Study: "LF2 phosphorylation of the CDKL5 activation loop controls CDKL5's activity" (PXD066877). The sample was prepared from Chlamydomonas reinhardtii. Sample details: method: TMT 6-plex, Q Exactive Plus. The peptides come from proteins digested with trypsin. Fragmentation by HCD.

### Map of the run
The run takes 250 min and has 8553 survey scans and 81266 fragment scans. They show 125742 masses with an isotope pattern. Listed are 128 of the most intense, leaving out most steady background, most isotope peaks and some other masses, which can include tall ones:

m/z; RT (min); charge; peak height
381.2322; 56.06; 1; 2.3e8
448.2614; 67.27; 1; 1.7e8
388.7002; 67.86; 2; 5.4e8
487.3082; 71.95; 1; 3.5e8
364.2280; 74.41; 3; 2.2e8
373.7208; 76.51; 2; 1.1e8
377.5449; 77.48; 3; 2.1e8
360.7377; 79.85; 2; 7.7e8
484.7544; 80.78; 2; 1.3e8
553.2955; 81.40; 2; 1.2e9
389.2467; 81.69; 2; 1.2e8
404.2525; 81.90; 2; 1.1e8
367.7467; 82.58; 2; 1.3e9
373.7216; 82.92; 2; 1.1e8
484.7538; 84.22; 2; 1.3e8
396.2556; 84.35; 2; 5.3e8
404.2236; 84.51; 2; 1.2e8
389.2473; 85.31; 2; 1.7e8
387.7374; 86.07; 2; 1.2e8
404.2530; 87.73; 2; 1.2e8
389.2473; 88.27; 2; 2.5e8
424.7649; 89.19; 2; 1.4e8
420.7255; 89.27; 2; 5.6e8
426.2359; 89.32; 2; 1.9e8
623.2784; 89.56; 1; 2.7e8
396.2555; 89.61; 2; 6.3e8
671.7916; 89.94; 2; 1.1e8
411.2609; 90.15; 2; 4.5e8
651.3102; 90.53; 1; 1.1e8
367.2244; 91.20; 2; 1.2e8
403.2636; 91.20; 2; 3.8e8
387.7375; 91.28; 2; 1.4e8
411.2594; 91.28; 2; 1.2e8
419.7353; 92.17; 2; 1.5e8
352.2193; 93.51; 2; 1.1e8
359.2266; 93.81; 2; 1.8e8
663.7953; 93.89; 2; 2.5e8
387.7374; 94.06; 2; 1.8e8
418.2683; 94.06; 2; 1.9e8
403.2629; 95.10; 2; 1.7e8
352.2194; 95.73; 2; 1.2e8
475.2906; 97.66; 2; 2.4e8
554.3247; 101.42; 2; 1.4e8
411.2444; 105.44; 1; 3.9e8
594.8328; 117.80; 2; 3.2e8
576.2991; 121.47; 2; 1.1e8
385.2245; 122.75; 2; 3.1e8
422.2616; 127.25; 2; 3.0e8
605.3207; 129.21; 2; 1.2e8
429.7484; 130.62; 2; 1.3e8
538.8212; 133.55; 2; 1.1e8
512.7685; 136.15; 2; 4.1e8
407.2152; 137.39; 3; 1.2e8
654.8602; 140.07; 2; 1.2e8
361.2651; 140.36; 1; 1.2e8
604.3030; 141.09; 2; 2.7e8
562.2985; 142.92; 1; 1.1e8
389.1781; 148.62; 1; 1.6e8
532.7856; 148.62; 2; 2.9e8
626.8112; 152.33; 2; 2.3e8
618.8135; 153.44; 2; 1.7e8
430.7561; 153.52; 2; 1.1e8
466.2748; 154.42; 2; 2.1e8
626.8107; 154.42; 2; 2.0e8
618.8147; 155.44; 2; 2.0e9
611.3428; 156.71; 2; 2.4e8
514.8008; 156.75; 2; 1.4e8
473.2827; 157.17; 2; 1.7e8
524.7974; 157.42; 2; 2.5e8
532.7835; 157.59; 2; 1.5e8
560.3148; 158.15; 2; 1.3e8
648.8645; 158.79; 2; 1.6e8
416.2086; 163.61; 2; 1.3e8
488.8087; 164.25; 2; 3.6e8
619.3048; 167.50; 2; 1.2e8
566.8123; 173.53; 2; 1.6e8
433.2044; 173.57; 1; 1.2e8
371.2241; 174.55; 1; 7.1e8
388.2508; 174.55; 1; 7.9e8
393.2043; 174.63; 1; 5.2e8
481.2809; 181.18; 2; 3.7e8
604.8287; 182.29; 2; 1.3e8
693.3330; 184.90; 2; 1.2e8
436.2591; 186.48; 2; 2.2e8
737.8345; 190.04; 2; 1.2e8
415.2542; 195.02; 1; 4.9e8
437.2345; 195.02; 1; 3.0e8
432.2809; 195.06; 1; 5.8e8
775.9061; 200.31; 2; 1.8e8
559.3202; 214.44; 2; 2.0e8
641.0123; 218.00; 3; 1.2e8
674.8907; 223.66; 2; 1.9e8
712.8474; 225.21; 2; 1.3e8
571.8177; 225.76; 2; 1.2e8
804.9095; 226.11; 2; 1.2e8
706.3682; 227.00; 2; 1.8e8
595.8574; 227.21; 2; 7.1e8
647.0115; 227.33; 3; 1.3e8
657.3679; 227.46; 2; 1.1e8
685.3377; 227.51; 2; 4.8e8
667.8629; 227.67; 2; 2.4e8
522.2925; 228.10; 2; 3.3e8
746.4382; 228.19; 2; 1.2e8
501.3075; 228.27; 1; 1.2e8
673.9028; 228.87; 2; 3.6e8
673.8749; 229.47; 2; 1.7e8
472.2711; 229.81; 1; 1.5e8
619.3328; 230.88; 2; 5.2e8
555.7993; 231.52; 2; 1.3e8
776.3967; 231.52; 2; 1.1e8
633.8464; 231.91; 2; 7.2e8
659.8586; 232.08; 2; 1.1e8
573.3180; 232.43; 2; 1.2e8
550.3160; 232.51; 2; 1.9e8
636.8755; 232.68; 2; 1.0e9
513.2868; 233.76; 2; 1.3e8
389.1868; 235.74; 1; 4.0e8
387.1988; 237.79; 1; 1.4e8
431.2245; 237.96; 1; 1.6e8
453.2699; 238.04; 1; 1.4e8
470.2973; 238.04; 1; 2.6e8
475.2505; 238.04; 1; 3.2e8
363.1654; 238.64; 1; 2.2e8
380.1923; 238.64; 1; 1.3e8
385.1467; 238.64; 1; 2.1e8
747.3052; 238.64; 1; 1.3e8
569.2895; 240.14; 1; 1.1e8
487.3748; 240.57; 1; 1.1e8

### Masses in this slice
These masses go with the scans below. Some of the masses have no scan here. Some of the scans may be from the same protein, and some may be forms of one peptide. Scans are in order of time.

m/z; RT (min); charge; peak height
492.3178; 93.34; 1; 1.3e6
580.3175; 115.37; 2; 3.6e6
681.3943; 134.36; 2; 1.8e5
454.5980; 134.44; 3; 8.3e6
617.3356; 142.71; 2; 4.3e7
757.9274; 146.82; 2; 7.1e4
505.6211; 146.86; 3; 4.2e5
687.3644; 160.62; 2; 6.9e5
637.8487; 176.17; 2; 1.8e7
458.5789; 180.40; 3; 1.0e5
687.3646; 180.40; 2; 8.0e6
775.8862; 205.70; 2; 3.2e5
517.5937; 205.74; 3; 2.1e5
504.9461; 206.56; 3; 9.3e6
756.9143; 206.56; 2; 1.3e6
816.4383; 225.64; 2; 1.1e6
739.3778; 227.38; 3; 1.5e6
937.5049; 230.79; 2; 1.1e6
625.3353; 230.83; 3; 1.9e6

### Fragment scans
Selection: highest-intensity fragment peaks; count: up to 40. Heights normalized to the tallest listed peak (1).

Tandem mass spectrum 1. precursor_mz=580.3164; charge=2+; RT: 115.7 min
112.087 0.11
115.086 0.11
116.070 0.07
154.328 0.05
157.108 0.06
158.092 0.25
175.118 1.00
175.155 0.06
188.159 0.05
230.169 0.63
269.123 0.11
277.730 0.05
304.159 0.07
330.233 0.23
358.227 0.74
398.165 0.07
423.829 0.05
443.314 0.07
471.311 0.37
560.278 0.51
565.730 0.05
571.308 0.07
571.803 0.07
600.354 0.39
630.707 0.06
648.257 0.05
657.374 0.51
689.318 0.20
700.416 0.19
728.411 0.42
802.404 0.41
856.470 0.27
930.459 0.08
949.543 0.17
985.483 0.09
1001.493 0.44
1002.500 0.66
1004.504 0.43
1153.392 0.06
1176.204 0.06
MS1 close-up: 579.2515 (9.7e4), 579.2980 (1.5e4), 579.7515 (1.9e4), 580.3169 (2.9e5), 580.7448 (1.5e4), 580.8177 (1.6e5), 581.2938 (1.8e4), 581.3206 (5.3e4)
Fragment matches:
y1 175.12
y2 304.16
y5 560.28
y6 689.32
y7 802.40
b1 358.23
b2 471.31
b3 600.35
b4 657.37
b5 728.41
b6 856.47
y1-H2O 157.11
y1-NH3 158.09
a1 330.23
a2 443.31
a5 700.42
prec-H2O++ 571.31
prec-NH3++ 571.80
imm R-NH3 112.09
whole tag 230.17
Match: [TMT6plex]-QIEGAQER 95%
Source protein: Flagellar-associated protein 172 (FAP172, A0A0A1GYE8)

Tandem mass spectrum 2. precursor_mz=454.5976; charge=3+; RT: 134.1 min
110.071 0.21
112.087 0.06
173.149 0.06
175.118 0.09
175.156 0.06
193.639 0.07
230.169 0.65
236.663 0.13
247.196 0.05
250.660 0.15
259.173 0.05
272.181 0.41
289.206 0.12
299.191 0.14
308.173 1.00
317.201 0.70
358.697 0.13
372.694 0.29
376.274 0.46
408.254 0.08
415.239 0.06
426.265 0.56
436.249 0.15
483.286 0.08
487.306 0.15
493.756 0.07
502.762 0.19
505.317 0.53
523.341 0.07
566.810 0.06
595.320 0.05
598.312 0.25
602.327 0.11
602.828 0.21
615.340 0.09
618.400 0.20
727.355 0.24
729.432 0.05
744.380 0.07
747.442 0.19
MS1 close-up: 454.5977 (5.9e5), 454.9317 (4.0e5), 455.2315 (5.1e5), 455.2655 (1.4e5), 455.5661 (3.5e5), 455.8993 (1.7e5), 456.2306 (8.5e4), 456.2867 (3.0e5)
Fragment matches:
y1 376.27
y2 505.32
y3 618.40
y4 747.44
b1++ 193.64
b2++ 250.66
b3 615.34
b3++ 308.17
b4 744.38
b4++ 372.69
b6++ 493.76
y2-H2O 487.31
y4-H2O 729.43
b2-NH3 483.29
b3-NH3 598.31
b4-NH3 727.36
imm R-NH3 112.09
whole tag 230.17
Match: [TMT6plex]-RNDEIEK[TMT6plex] 99%
Source protein: Flagellar-associated protein 172 (FAP172, A0A0A1GYE8)

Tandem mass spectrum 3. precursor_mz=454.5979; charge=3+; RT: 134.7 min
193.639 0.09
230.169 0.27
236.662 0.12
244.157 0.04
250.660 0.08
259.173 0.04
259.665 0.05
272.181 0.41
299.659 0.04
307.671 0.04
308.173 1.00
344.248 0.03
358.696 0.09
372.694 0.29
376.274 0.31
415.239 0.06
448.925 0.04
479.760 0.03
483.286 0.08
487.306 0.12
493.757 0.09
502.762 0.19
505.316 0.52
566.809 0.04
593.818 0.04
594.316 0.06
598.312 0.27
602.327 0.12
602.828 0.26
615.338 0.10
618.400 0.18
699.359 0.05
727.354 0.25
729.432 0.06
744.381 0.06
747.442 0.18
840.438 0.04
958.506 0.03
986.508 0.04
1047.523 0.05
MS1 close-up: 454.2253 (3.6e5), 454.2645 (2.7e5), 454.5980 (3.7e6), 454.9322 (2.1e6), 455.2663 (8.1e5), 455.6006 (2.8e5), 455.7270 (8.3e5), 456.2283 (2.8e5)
Same precursor as scan 2. The peaks in common include that scan's b3++, b4, b4++, b6++, y1, y2, y3 and y4.
Fragment matches:
y1 376.27
y2 505.32
y3 618.40
y4 747.44
b1++ 193.64
b2++ 250.66
b3 615.34
b3++ 308.17
b4 744.38
b4++ 372.69
b6 986.51
b6++ 493.76
y2-H2O 487.31
y2-H2O++ 244.16
y4-H2O 729.43
y6-H2O 958.51
b2-NH3 483.29
b3-NH3 598.31
b3-NH3++ 299.66
b4-NH3 727.35
b5-NH3 840.44
prec-NH3+++ 448.93
whole tag 230.17
Match: [TMT6plex]-RNDEIEK[TMT6plex] 99%
Source protein: Flagellar-associated protein 172 (FAP172, A0A0A1GYE8)

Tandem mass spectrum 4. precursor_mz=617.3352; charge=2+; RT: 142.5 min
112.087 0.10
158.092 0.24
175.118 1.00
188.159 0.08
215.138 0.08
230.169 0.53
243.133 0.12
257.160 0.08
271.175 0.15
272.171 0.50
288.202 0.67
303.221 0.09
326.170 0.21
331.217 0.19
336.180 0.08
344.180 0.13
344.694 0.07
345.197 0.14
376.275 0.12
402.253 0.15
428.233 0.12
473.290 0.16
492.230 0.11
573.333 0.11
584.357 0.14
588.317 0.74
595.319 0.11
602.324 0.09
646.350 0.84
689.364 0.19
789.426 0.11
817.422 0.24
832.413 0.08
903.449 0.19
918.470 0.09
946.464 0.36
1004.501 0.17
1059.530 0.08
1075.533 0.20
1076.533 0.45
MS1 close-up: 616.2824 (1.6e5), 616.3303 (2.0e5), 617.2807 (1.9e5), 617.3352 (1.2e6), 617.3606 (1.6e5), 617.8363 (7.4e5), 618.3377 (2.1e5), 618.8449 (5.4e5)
Fragment matches:
y1 175.12
y2 288.20
y5 646.35
y7 832.41
y8 903.45
b1 331.22
b2 402.25
b3 473.29
b4 588.32
b5 689.36
b6 817.42
b7 946.46
y1-NH3 158.09
y2-NH3 271.18
a1 303.22
a6 789.43
a7 918.47
int. EL-CO 215.14
int. EL 243.13
imm R-NH3 112.09
whole tag 230.17
Match: [TMT6plex]-TAADTQELR 99%
Source protein: Flagellar-associated protein 172 (FAP172, A0A0A1GYE8)

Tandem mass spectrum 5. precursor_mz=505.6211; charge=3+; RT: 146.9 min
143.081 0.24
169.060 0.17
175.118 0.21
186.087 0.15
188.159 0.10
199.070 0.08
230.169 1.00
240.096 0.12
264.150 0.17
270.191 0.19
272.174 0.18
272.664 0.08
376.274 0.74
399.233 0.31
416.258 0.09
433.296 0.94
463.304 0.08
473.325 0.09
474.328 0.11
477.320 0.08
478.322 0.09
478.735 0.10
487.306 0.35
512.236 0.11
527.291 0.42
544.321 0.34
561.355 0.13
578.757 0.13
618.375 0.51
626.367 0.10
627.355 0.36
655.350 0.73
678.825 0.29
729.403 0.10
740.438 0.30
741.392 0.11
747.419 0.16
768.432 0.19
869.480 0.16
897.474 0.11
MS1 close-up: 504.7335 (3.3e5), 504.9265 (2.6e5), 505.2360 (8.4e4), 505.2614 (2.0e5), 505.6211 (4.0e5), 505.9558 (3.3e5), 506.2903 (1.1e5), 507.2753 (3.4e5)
Fragment matches:
y1 376.27
y2 433.30
y3 561.36
y4 618.38
y5 747.42
b2 270.19
b3 399.23
b4 527.29
b4++ 264.15
b5 655.35
b6 768.43
b7 897.47
y3-NH3 544.32
y3-NH3++ 272.66
y5-H2O 729.40
a5 627.36
a6 740.44
a7 869.48
int. GQ 186.09
whole tag 230.17
Match: RLEQQLEGQGK[TMT6plex] 99%
Source protein: Flagellar-associated protein 172 (FAP172, A0A0A1GYE8)

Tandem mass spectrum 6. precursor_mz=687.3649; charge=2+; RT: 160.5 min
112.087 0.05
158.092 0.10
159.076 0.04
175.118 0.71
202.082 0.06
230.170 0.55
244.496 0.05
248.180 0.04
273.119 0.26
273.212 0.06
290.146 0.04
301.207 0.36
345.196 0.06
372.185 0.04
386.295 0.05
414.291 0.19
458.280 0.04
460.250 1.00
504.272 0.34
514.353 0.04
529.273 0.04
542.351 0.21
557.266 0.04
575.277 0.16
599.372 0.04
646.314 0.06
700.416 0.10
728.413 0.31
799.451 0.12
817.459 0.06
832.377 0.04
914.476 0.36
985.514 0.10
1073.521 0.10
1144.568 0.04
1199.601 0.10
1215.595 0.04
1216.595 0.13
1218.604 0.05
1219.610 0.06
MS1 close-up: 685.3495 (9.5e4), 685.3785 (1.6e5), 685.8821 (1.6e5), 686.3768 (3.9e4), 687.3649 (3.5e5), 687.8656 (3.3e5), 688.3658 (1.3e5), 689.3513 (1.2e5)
Fragment matches:
y1 175.12
y2 290.15
y4 460.25
y5 575.28
y6 646.31
y8 832.38
y10 1073.52
b1 301.21
b2 414.29
b3 542.35
b4 599.37
b5 728.41
b6 799.45
b7 914.48
b8 985.51
b10 1199.60
y1-NH3 158.09
y2-NH3 273.12
y3-NH3 372.19
y5-H2O 557.27
a1 273.21
a2 386.30
a3 514.35
a5 700.42
imm R-NH3 112.09
whole tag 230.17
Match: [TMT6plex]-ALQGEADAVDR 99%
Source protein: Flagellar-associated protein 172 (FAP172, A0A0A1GYE8)

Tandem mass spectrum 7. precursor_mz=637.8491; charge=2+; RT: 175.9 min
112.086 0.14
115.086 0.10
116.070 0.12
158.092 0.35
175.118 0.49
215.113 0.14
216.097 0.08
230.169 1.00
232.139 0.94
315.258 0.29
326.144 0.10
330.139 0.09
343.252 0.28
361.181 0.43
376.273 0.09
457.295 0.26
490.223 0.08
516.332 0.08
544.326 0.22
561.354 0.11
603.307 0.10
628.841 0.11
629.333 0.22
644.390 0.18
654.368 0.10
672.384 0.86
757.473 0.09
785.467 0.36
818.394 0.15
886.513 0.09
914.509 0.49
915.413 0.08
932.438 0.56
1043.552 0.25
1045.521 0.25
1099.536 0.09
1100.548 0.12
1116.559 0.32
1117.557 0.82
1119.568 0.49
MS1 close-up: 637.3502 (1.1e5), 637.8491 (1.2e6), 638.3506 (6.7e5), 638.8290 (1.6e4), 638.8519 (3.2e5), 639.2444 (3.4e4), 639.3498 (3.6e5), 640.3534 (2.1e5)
Fragment matches:
y1 175.12
y2 232.14
y3 361.18
y4 490.22
y5 603.31
y7 818.39
y8 932.44
b1 343.25
b2 457.30
b3 544.33
b4 672.38
b5 785.47
b6 914.51
b7 1043.55
y1-NH3 158.09
y2-NH3 215.11
y8-NH3 915.41
b4-H2O 654.37
a1 315.26
a3 516.33
a4 644.39
a5 757.47
a6 886.51
prec-H2O++ 628.84
prec-NH3++ 629.33
int. SQ 216.10
int. NSQ 330.14
imm R-NH3 112.09
whole tag 230.17
Match: [TMT6plex]-LNSQIEEGR 99%
Source protein: Flagellar-associated protein 172 (FAP172, A0A0A1GYE8)

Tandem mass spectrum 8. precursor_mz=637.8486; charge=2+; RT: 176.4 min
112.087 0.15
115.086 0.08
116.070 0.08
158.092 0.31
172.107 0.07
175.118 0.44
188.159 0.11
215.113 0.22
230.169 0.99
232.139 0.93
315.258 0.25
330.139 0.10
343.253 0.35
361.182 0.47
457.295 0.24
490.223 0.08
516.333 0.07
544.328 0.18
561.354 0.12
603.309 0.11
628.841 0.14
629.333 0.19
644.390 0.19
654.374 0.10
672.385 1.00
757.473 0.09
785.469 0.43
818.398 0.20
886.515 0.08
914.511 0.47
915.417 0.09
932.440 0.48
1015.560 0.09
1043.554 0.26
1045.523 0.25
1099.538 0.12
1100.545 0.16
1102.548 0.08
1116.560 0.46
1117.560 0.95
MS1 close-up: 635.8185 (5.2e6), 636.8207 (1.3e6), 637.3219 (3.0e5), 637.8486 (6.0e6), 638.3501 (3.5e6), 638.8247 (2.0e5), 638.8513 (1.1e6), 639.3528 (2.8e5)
The same precursor as scan 7. Shared peaks include that scan's b7, y1, y2, y3, y4, y5, y7 and y8.
Fragment matches:
y1 175.12
y2 232.14
y3 361.18
y4 490.22
y5 603.31
y7 818.40
y8 932.44
b1 343.25
b2 457.30
b3 544.33
b4 672.39
b5 785.47
b6 914.51
b7 1043.55
y1-NH3 158.09
y2-NH3 215.11
y8-NH3 915.42
b4-H2O 654.37
a1 315.26
a3 516.33
a4 644.39
a5 757.47
a6 886.52
a7 1015.56
prec-H2O++ 628.84
prec-NH3++ 629.33
int. NSQ 330.14
imm R-NH3 112.09
whole tag 230.17
Match: [TMT6plex]-LNSQIEEGR 99%
Source protein: Flagellar-associated protein 172 (FAP172, A0A0A1GYE8)

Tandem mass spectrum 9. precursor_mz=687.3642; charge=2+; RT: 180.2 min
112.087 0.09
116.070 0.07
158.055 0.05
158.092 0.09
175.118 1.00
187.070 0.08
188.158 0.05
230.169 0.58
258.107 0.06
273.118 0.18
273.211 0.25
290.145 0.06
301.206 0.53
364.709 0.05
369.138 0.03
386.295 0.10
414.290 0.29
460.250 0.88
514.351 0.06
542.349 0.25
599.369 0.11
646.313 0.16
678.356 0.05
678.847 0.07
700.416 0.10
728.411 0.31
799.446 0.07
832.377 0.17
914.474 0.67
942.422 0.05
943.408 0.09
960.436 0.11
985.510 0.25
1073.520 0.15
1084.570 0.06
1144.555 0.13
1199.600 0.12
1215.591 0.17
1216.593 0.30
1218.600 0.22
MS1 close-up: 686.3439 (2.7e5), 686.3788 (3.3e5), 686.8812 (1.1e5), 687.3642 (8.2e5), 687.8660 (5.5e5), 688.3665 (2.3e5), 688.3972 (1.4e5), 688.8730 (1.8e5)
The same precursor as scan 6, but 20 min later. Recurring here: scan 6's b8, b10, y1, y2, y4, y6, y8 and y10.
Fragment matches:
y1 175.12
y2 290.15
y4 460.25
y6 646.31
y8 832.38
y9 960.44
y10 1073.52
b1 301.21
b2 414.29
b3 542.35
b4 599.37
b5 728.41
b6 799.45
b7 914.47
b8 985.51
b9 1084.57
b10 1199.60
y1-NH3 158.09
y2-NH3 273.12
y9-H2O 942.42
y9-NH3 943.41
a1 273.21
a2 386.30
a3 514.35
a5 700.42
prec-H2O++ 678.36
prec-NH3++ 678.85
int. GE 187.07
int. GEA 258.11
imm R-NH3 112.09
whole tag 230.17
Match: [TMT6plex]-ALQGEADAVDR 99%
Source protein: Flagellar-associated protein 172 (FAP172, A0A0A1GYE8)

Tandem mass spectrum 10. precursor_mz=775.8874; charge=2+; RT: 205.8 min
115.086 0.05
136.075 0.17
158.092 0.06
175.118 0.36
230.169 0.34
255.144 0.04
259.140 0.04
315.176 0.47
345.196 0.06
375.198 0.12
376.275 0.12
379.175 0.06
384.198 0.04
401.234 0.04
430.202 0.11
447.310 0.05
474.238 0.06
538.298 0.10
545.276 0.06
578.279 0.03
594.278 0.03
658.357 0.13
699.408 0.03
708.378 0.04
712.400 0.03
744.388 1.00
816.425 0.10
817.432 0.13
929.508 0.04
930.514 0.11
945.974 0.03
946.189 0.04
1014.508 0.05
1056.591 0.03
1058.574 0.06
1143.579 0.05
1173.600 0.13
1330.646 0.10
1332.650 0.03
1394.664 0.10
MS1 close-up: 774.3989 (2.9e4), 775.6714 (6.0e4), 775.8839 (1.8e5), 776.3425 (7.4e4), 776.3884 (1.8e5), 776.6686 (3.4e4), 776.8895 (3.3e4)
Fragment matches:
y1 175.12
y3 379.18
b1 345.20
b2 474.24
b3 545.28
b4 658.36
b6 816.43
b7 929.51
y1-NH3 158.09
y3-CH4SO 315.18
y4-CH4SO 430.20
whole tag 230.17
Match: [TMT6plex]-DEALSAIQDGM[Oxidation]R 99%
Source protein: Flagellar-associated protein 172 (FAP172, A0A0A1GYE8)

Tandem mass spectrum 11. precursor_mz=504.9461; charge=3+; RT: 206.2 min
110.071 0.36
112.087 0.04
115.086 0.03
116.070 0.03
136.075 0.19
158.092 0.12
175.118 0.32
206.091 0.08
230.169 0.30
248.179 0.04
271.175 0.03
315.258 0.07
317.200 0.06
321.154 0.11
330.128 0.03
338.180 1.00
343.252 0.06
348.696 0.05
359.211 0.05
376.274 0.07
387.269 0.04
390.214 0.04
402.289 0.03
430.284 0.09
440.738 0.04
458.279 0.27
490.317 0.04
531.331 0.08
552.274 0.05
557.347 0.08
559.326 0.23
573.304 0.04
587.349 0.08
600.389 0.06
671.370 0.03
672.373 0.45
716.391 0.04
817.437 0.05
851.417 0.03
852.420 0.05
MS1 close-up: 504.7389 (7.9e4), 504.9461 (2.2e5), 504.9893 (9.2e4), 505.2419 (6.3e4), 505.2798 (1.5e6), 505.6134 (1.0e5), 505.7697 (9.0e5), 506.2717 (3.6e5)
Fragment matches:
y1 175.12
y3 387.27
y5 587.35
y6 716.39
y7 817.44
b1 317.20
b2 430.28
b3 559.33
b4++ 348.70
y1-NH3 158.09
y2-NH3 271.18
b5-H2O++ 390.21
a2 402.29
a3 531.33
int. EAE 330.13
imm H 110.07
imm R-NH3 112.09
whole tag 230.17
Match: [TMT6plex]-SLEHTEAEVLR 99%
Source protein: Flagellar-associated protein 172 (FAP172, A0A0A1GYE8)

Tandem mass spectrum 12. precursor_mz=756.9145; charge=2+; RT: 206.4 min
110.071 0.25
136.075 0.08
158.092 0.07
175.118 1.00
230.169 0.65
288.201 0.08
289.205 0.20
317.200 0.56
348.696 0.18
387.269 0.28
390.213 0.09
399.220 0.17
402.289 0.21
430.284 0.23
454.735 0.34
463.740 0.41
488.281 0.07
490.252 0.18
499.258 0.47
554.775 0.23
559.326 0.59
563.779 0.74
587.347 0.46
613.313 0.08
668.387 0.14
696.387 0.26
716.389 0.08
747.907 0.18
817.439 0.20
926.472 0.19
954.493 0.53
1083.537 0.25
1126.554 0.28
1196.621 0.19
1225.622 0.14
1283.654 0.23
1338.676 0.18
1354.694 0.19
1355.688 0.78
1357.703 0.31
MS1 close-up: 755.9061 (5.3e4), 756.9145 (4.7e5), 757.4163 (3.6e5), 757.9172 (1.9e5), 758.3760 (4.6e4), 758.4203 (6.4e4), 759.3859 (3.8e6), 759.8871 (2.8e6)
The same neutral mass as scan 11, at another charge and at about the same time. Recurring here: scan 11's b1, b2, b3, y1, y3, y5, y6 and y7.
Fragment matches:
y1 175.12
y2 288.20
y3 387.27
y5 587.35
y6 716.39
y7 817.44
y8 954.49
y9 1083.54
y10 1196.62
b1 317.20
b2 430.28
b3 559.33
b4 696.39
b5++ 399.22
b6 926.47
b6++ 463.74
b7++ 499.26
b8 1126.55
b8++ 563.78
b9 1225.62
b9++ 613.31
y1-NH3 158.09
b5-H2O++ 390.21
b6-H2O++ 454.74
b7-H2O++ 490.25
b8-H2O++ 554.78
a1 289.21
a2 402.29
a4 668.39
prec-H2O++ 747.91
imm H 110.07
whole tag 230.17
Match: [TMT6plex]-SLEHTEAEVLR 99%
Source protein: Flagellar-associated protein 172 (FAP172, A0A0A1GYE8)

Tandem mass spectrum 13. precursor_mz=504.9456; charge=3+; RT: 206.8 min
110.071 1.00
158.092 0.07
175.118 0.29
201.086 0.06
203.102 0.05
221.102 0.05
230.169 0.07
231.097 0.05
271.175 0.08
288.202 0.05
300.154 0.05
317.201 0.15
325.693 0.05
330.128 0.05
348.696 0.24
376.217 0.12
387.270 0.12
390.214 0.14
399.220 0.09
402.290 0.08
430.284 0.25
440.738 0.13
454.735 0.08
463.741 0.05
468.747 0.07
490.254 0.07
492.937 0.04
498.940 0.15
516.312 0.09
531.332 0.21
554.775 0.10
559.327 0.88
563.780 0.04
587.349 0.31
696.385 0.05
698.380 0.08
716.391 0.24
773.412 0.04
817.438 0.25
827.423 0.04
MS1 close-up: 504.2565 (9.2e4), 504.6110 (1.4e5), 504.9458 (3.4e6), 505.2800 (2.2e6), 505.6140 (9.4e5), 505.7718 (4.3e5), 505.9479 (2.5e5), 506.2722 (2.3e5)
The same neutral mass as scan 12, in a different charge state and at about the same time. Recurring here: scan 12's b6++, b8++, y1, y2, y3, y5, y6 and y7.
Fragment matches:
y1 175.12
y2 288.20
y3 387.27
y4 516.31
y5 587.35
y6 716.39
y7 817.44
b1 317.20
b2 430.28
b3 559.33
b4 696.39
b4++ 348.70
b5++ 399.22
b6++ 463.74
b8++ 563.78
y1-NH3 158.09
y2-NH3 271.18
y6-H2O 698.38
y8-H2O++ 468.75
b5-H2O++ 390.21
b6-H2O++ 454.74
b7-H2O++ 490.25
b8-H2O++ 554.78
a2 402.29
a3 531.33
prec-H2O+++ 498.94
int. EA 201.09
int. TE-CO 203.10
int. TE 231.10
int. AEV 300.15
int. EAE 330.13
imm H 110.07
whole tag 230.17
Match: [TMT6plex]-SLEHTEAEVLR 99%
Source protein: Flagellar-associated protein 172 (FAP172, A0A0A1GYE8)

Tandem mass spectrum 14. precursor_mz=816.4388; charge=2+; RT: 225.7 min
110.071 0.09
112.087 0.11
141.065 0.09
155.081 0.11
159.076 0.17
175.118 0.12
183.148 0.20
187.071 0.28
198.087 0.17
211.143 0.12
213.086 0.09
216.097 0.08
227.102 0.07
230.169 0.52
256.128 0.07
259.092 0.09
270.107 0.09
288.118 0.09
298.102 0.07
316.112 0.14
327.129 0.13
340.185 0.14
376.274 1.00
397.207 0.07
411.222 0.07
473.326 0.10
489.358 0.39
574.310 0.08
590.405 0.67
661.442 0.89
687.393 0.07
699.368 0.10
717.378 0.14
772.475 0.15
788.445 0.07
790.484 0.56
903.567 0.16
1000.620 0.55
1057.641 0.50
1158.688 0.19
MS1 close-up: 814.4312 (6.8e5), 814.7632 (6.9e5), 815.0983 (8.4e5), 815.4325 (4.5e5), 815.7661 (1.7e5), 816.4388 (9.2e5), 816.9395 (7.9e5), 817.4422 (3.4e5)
Fragment matches:
y1 376.27
y2 489.36
y3 590.41
y4 661.44
y5 790.48
y6 903.57
y7 1000.62
y8 1057.64
y9 1158.69
b2 159.08
b3 216.10
y5-H2O 772.48
b2-H2O 141.07
b3-H2O 198.09
b4-H2O 327.13
int. GP 155.08
int. PL-CO 183.15
int. GE 187.07
int. PL 211.14
int. TGP 256.13
int. EE 259.09
int. TGE-H2O 270.11
int. TGE 288.12
int. GEE-H2O 298.10
int. GEE 316.11
int. PLE 340.19
int. GPLE 397.21
int. PLEA 411.22
whole tag 230.17
Match: GTGEETGPLEATIK[TMT6plex] 99%
Source protein: Flagellar-associated protein 172 (FAP172, A0A0A1GYE8)

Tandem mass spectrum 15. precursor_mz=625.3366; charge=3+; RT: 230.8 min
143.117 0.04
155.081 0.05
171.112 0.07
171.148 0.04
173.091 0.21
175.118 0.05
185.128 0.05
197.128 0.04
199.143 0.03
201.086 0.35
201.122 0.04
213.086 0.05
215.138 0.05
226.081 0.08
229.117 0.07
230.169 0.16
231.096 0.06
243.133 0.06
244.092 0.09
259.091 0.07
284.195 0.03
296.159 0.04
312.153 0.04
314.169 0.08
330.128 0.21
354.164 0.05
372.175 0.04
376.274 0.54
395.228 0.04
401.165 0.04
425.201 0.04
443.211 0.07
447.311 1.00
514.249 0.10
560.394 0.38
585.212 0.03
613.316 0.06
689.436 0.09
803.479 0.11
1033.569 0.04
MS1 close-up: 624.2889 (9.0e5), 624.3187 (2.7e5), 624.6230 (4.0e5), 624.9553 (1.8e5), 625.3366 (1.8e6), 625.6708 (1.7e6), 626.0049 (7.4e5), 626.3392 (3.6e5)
Fragment matches:
y1 376.27
y2 447.31
y3 560.39
y4 689.44
y5 803.48
y7 1033.57
b2 201.09
b3 330.13
b4 443.21
b5 514.25
b6 613.32
b4-H2O 425.20
a2 173.09
int. AV-CO 143.12
int. AV 171.11
int. VV-CO 171.15
int. LA 185.13
int. VV 199.14
int. VE-CO 201.12
int. ET-H2O 213.09
int. EL-CO 215.14
int. EN-H2O 226.08
int. VE 229.12
int. ET 231.10
int. EL 243.13
int. EN 244.09
int. EE 259.09
int. LAV 284.20
int. ELA-H2O 296.16
int. ELA 314.17
int. EEL-H2O 354.16
int. EEL 372.18
whole tag 230.17
Match: AEELAVVETENELAK[TMT6plex] 99%
Source protein: Flagellar-associated protein 172 (FAP172, A0A0A1GYE8)

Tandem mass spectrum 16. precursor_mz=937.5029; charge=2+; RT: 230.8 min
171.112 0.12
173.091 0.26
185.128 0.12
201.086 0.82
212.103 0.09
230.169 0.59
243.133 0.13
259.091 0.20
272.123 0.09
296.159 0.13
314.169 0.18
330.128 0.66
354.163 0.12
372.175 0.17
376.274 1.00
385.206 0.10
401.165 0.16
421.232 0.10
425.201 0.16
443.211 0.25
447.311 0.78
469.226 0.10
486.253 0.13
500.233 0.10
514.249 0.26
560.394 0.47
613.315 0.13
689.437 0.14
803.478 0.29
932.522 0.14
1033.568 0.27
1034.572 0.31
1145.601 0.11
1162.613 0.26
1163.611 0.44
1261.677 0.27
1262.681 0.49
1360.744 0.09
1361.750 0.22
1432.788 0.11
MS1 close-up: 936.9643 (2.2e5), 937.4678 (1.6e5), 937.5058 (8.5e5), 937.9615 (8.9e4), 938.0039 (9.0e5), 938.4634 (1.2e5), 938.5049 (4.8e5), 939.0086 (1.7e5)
Same neutral mass as scan 15, at another charge and at about the same time. The peaks in common include that scan's b5, b6, y1, y2, y3, y4, y5 and y7.
Fragment matches:
y1 376.27
y2 447.31
y3 560.39
y4 689.44
y5 803.48
y6 932.52
y7 1033.57
y8 1162.61
y9 1261.68
y10 1360.74
b2 201.09
b3 330.13
b4 443.21
b5 514.25
b6 613.32
b4-H2O 425.20
a2 173.09
a5 486.25
int. AV 171.11
int. LA 185.13
int. EL 243.13
int. EE 259.09
int. ELA-H2O 296.16
int. ELA 314.17
int. EEL-H2O 354.16
int. EEL 372.18
whole tag 230.17
y7 M+1 1034.57
Match: AEELAVVETENELAK[TMT6plex] 99%
Source protein: Flagellar-associated protein 172 (FAP172, A0A0A1GYE8)

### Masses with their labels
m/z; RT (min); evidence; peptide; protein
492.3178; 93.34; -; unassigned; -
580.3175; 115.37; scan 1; [TMT6plex]-QIEGAQER; FAP172
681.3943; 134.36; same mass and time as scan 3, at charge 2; [TMT6plex]-RNDEIEK[TMT6plex]; FAP172
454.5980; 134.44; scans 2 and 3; [TMT6plex]-RNDEIEK[TMT6plex]; FAP172
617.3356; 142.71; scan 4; [TMT6plex]-TAADTQELR; FAP172
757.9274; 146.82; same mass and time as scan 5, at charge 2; RLEQQLEGQGK[TMT6plex]; FAP172
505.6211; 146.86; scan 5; RLEQQLEGQGK[TMT6plex]; FAP172
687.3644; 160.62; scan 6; [TMT6plex]-ALQGEADAVDR; FAP172
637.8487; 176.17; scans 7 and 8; [TMT6plex]-LNSQIEEGR; FAP172
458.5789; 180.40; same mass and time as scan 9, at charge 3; [TMT6plex]-ALQGEADAVDR; FAP172
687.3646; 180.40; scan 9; [TMT6plex]-ALQGEADAVDR; FAP172
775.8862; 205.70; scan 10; [TMT6plex]-DEALSAIQDGM[Oxidation]R; FAP172
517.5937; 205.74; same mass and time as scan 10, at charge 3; [TMT6plex]-DEALSAIQDGM[Oxidation]R; FAP172
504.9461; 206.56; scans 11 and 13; [TMT6plex]-SLEHTEAEVLR; FAP172
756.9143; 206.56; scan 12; [TMT6plex]-SLEHTEAEVLR; FAP172
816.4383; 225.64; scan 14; GTGEETGPLEATIK[TMT6plex]; FAP172
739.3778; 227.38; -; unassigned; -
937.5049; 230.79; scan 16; AEELAVVETENELAK[TMT6plex]; FAP172
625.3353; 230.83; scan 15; AEELAVVETENELAK[TMT6plex]; FAP172

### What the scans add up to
- Scans 1, 2, 3, 4, 5, 6, 7, 8, 9, 10, 11, 12, 13, 14, 15 and 16: 10 peptides of Flagellar-associated protein 172 (FAP172, A0A0A1GYE8). These scans cover residues 254-265, 312-319, 333-343, 350-360, 393-401, 406-420, 463-469, 489-502, 559-569 and 627-635 of its 904 residues.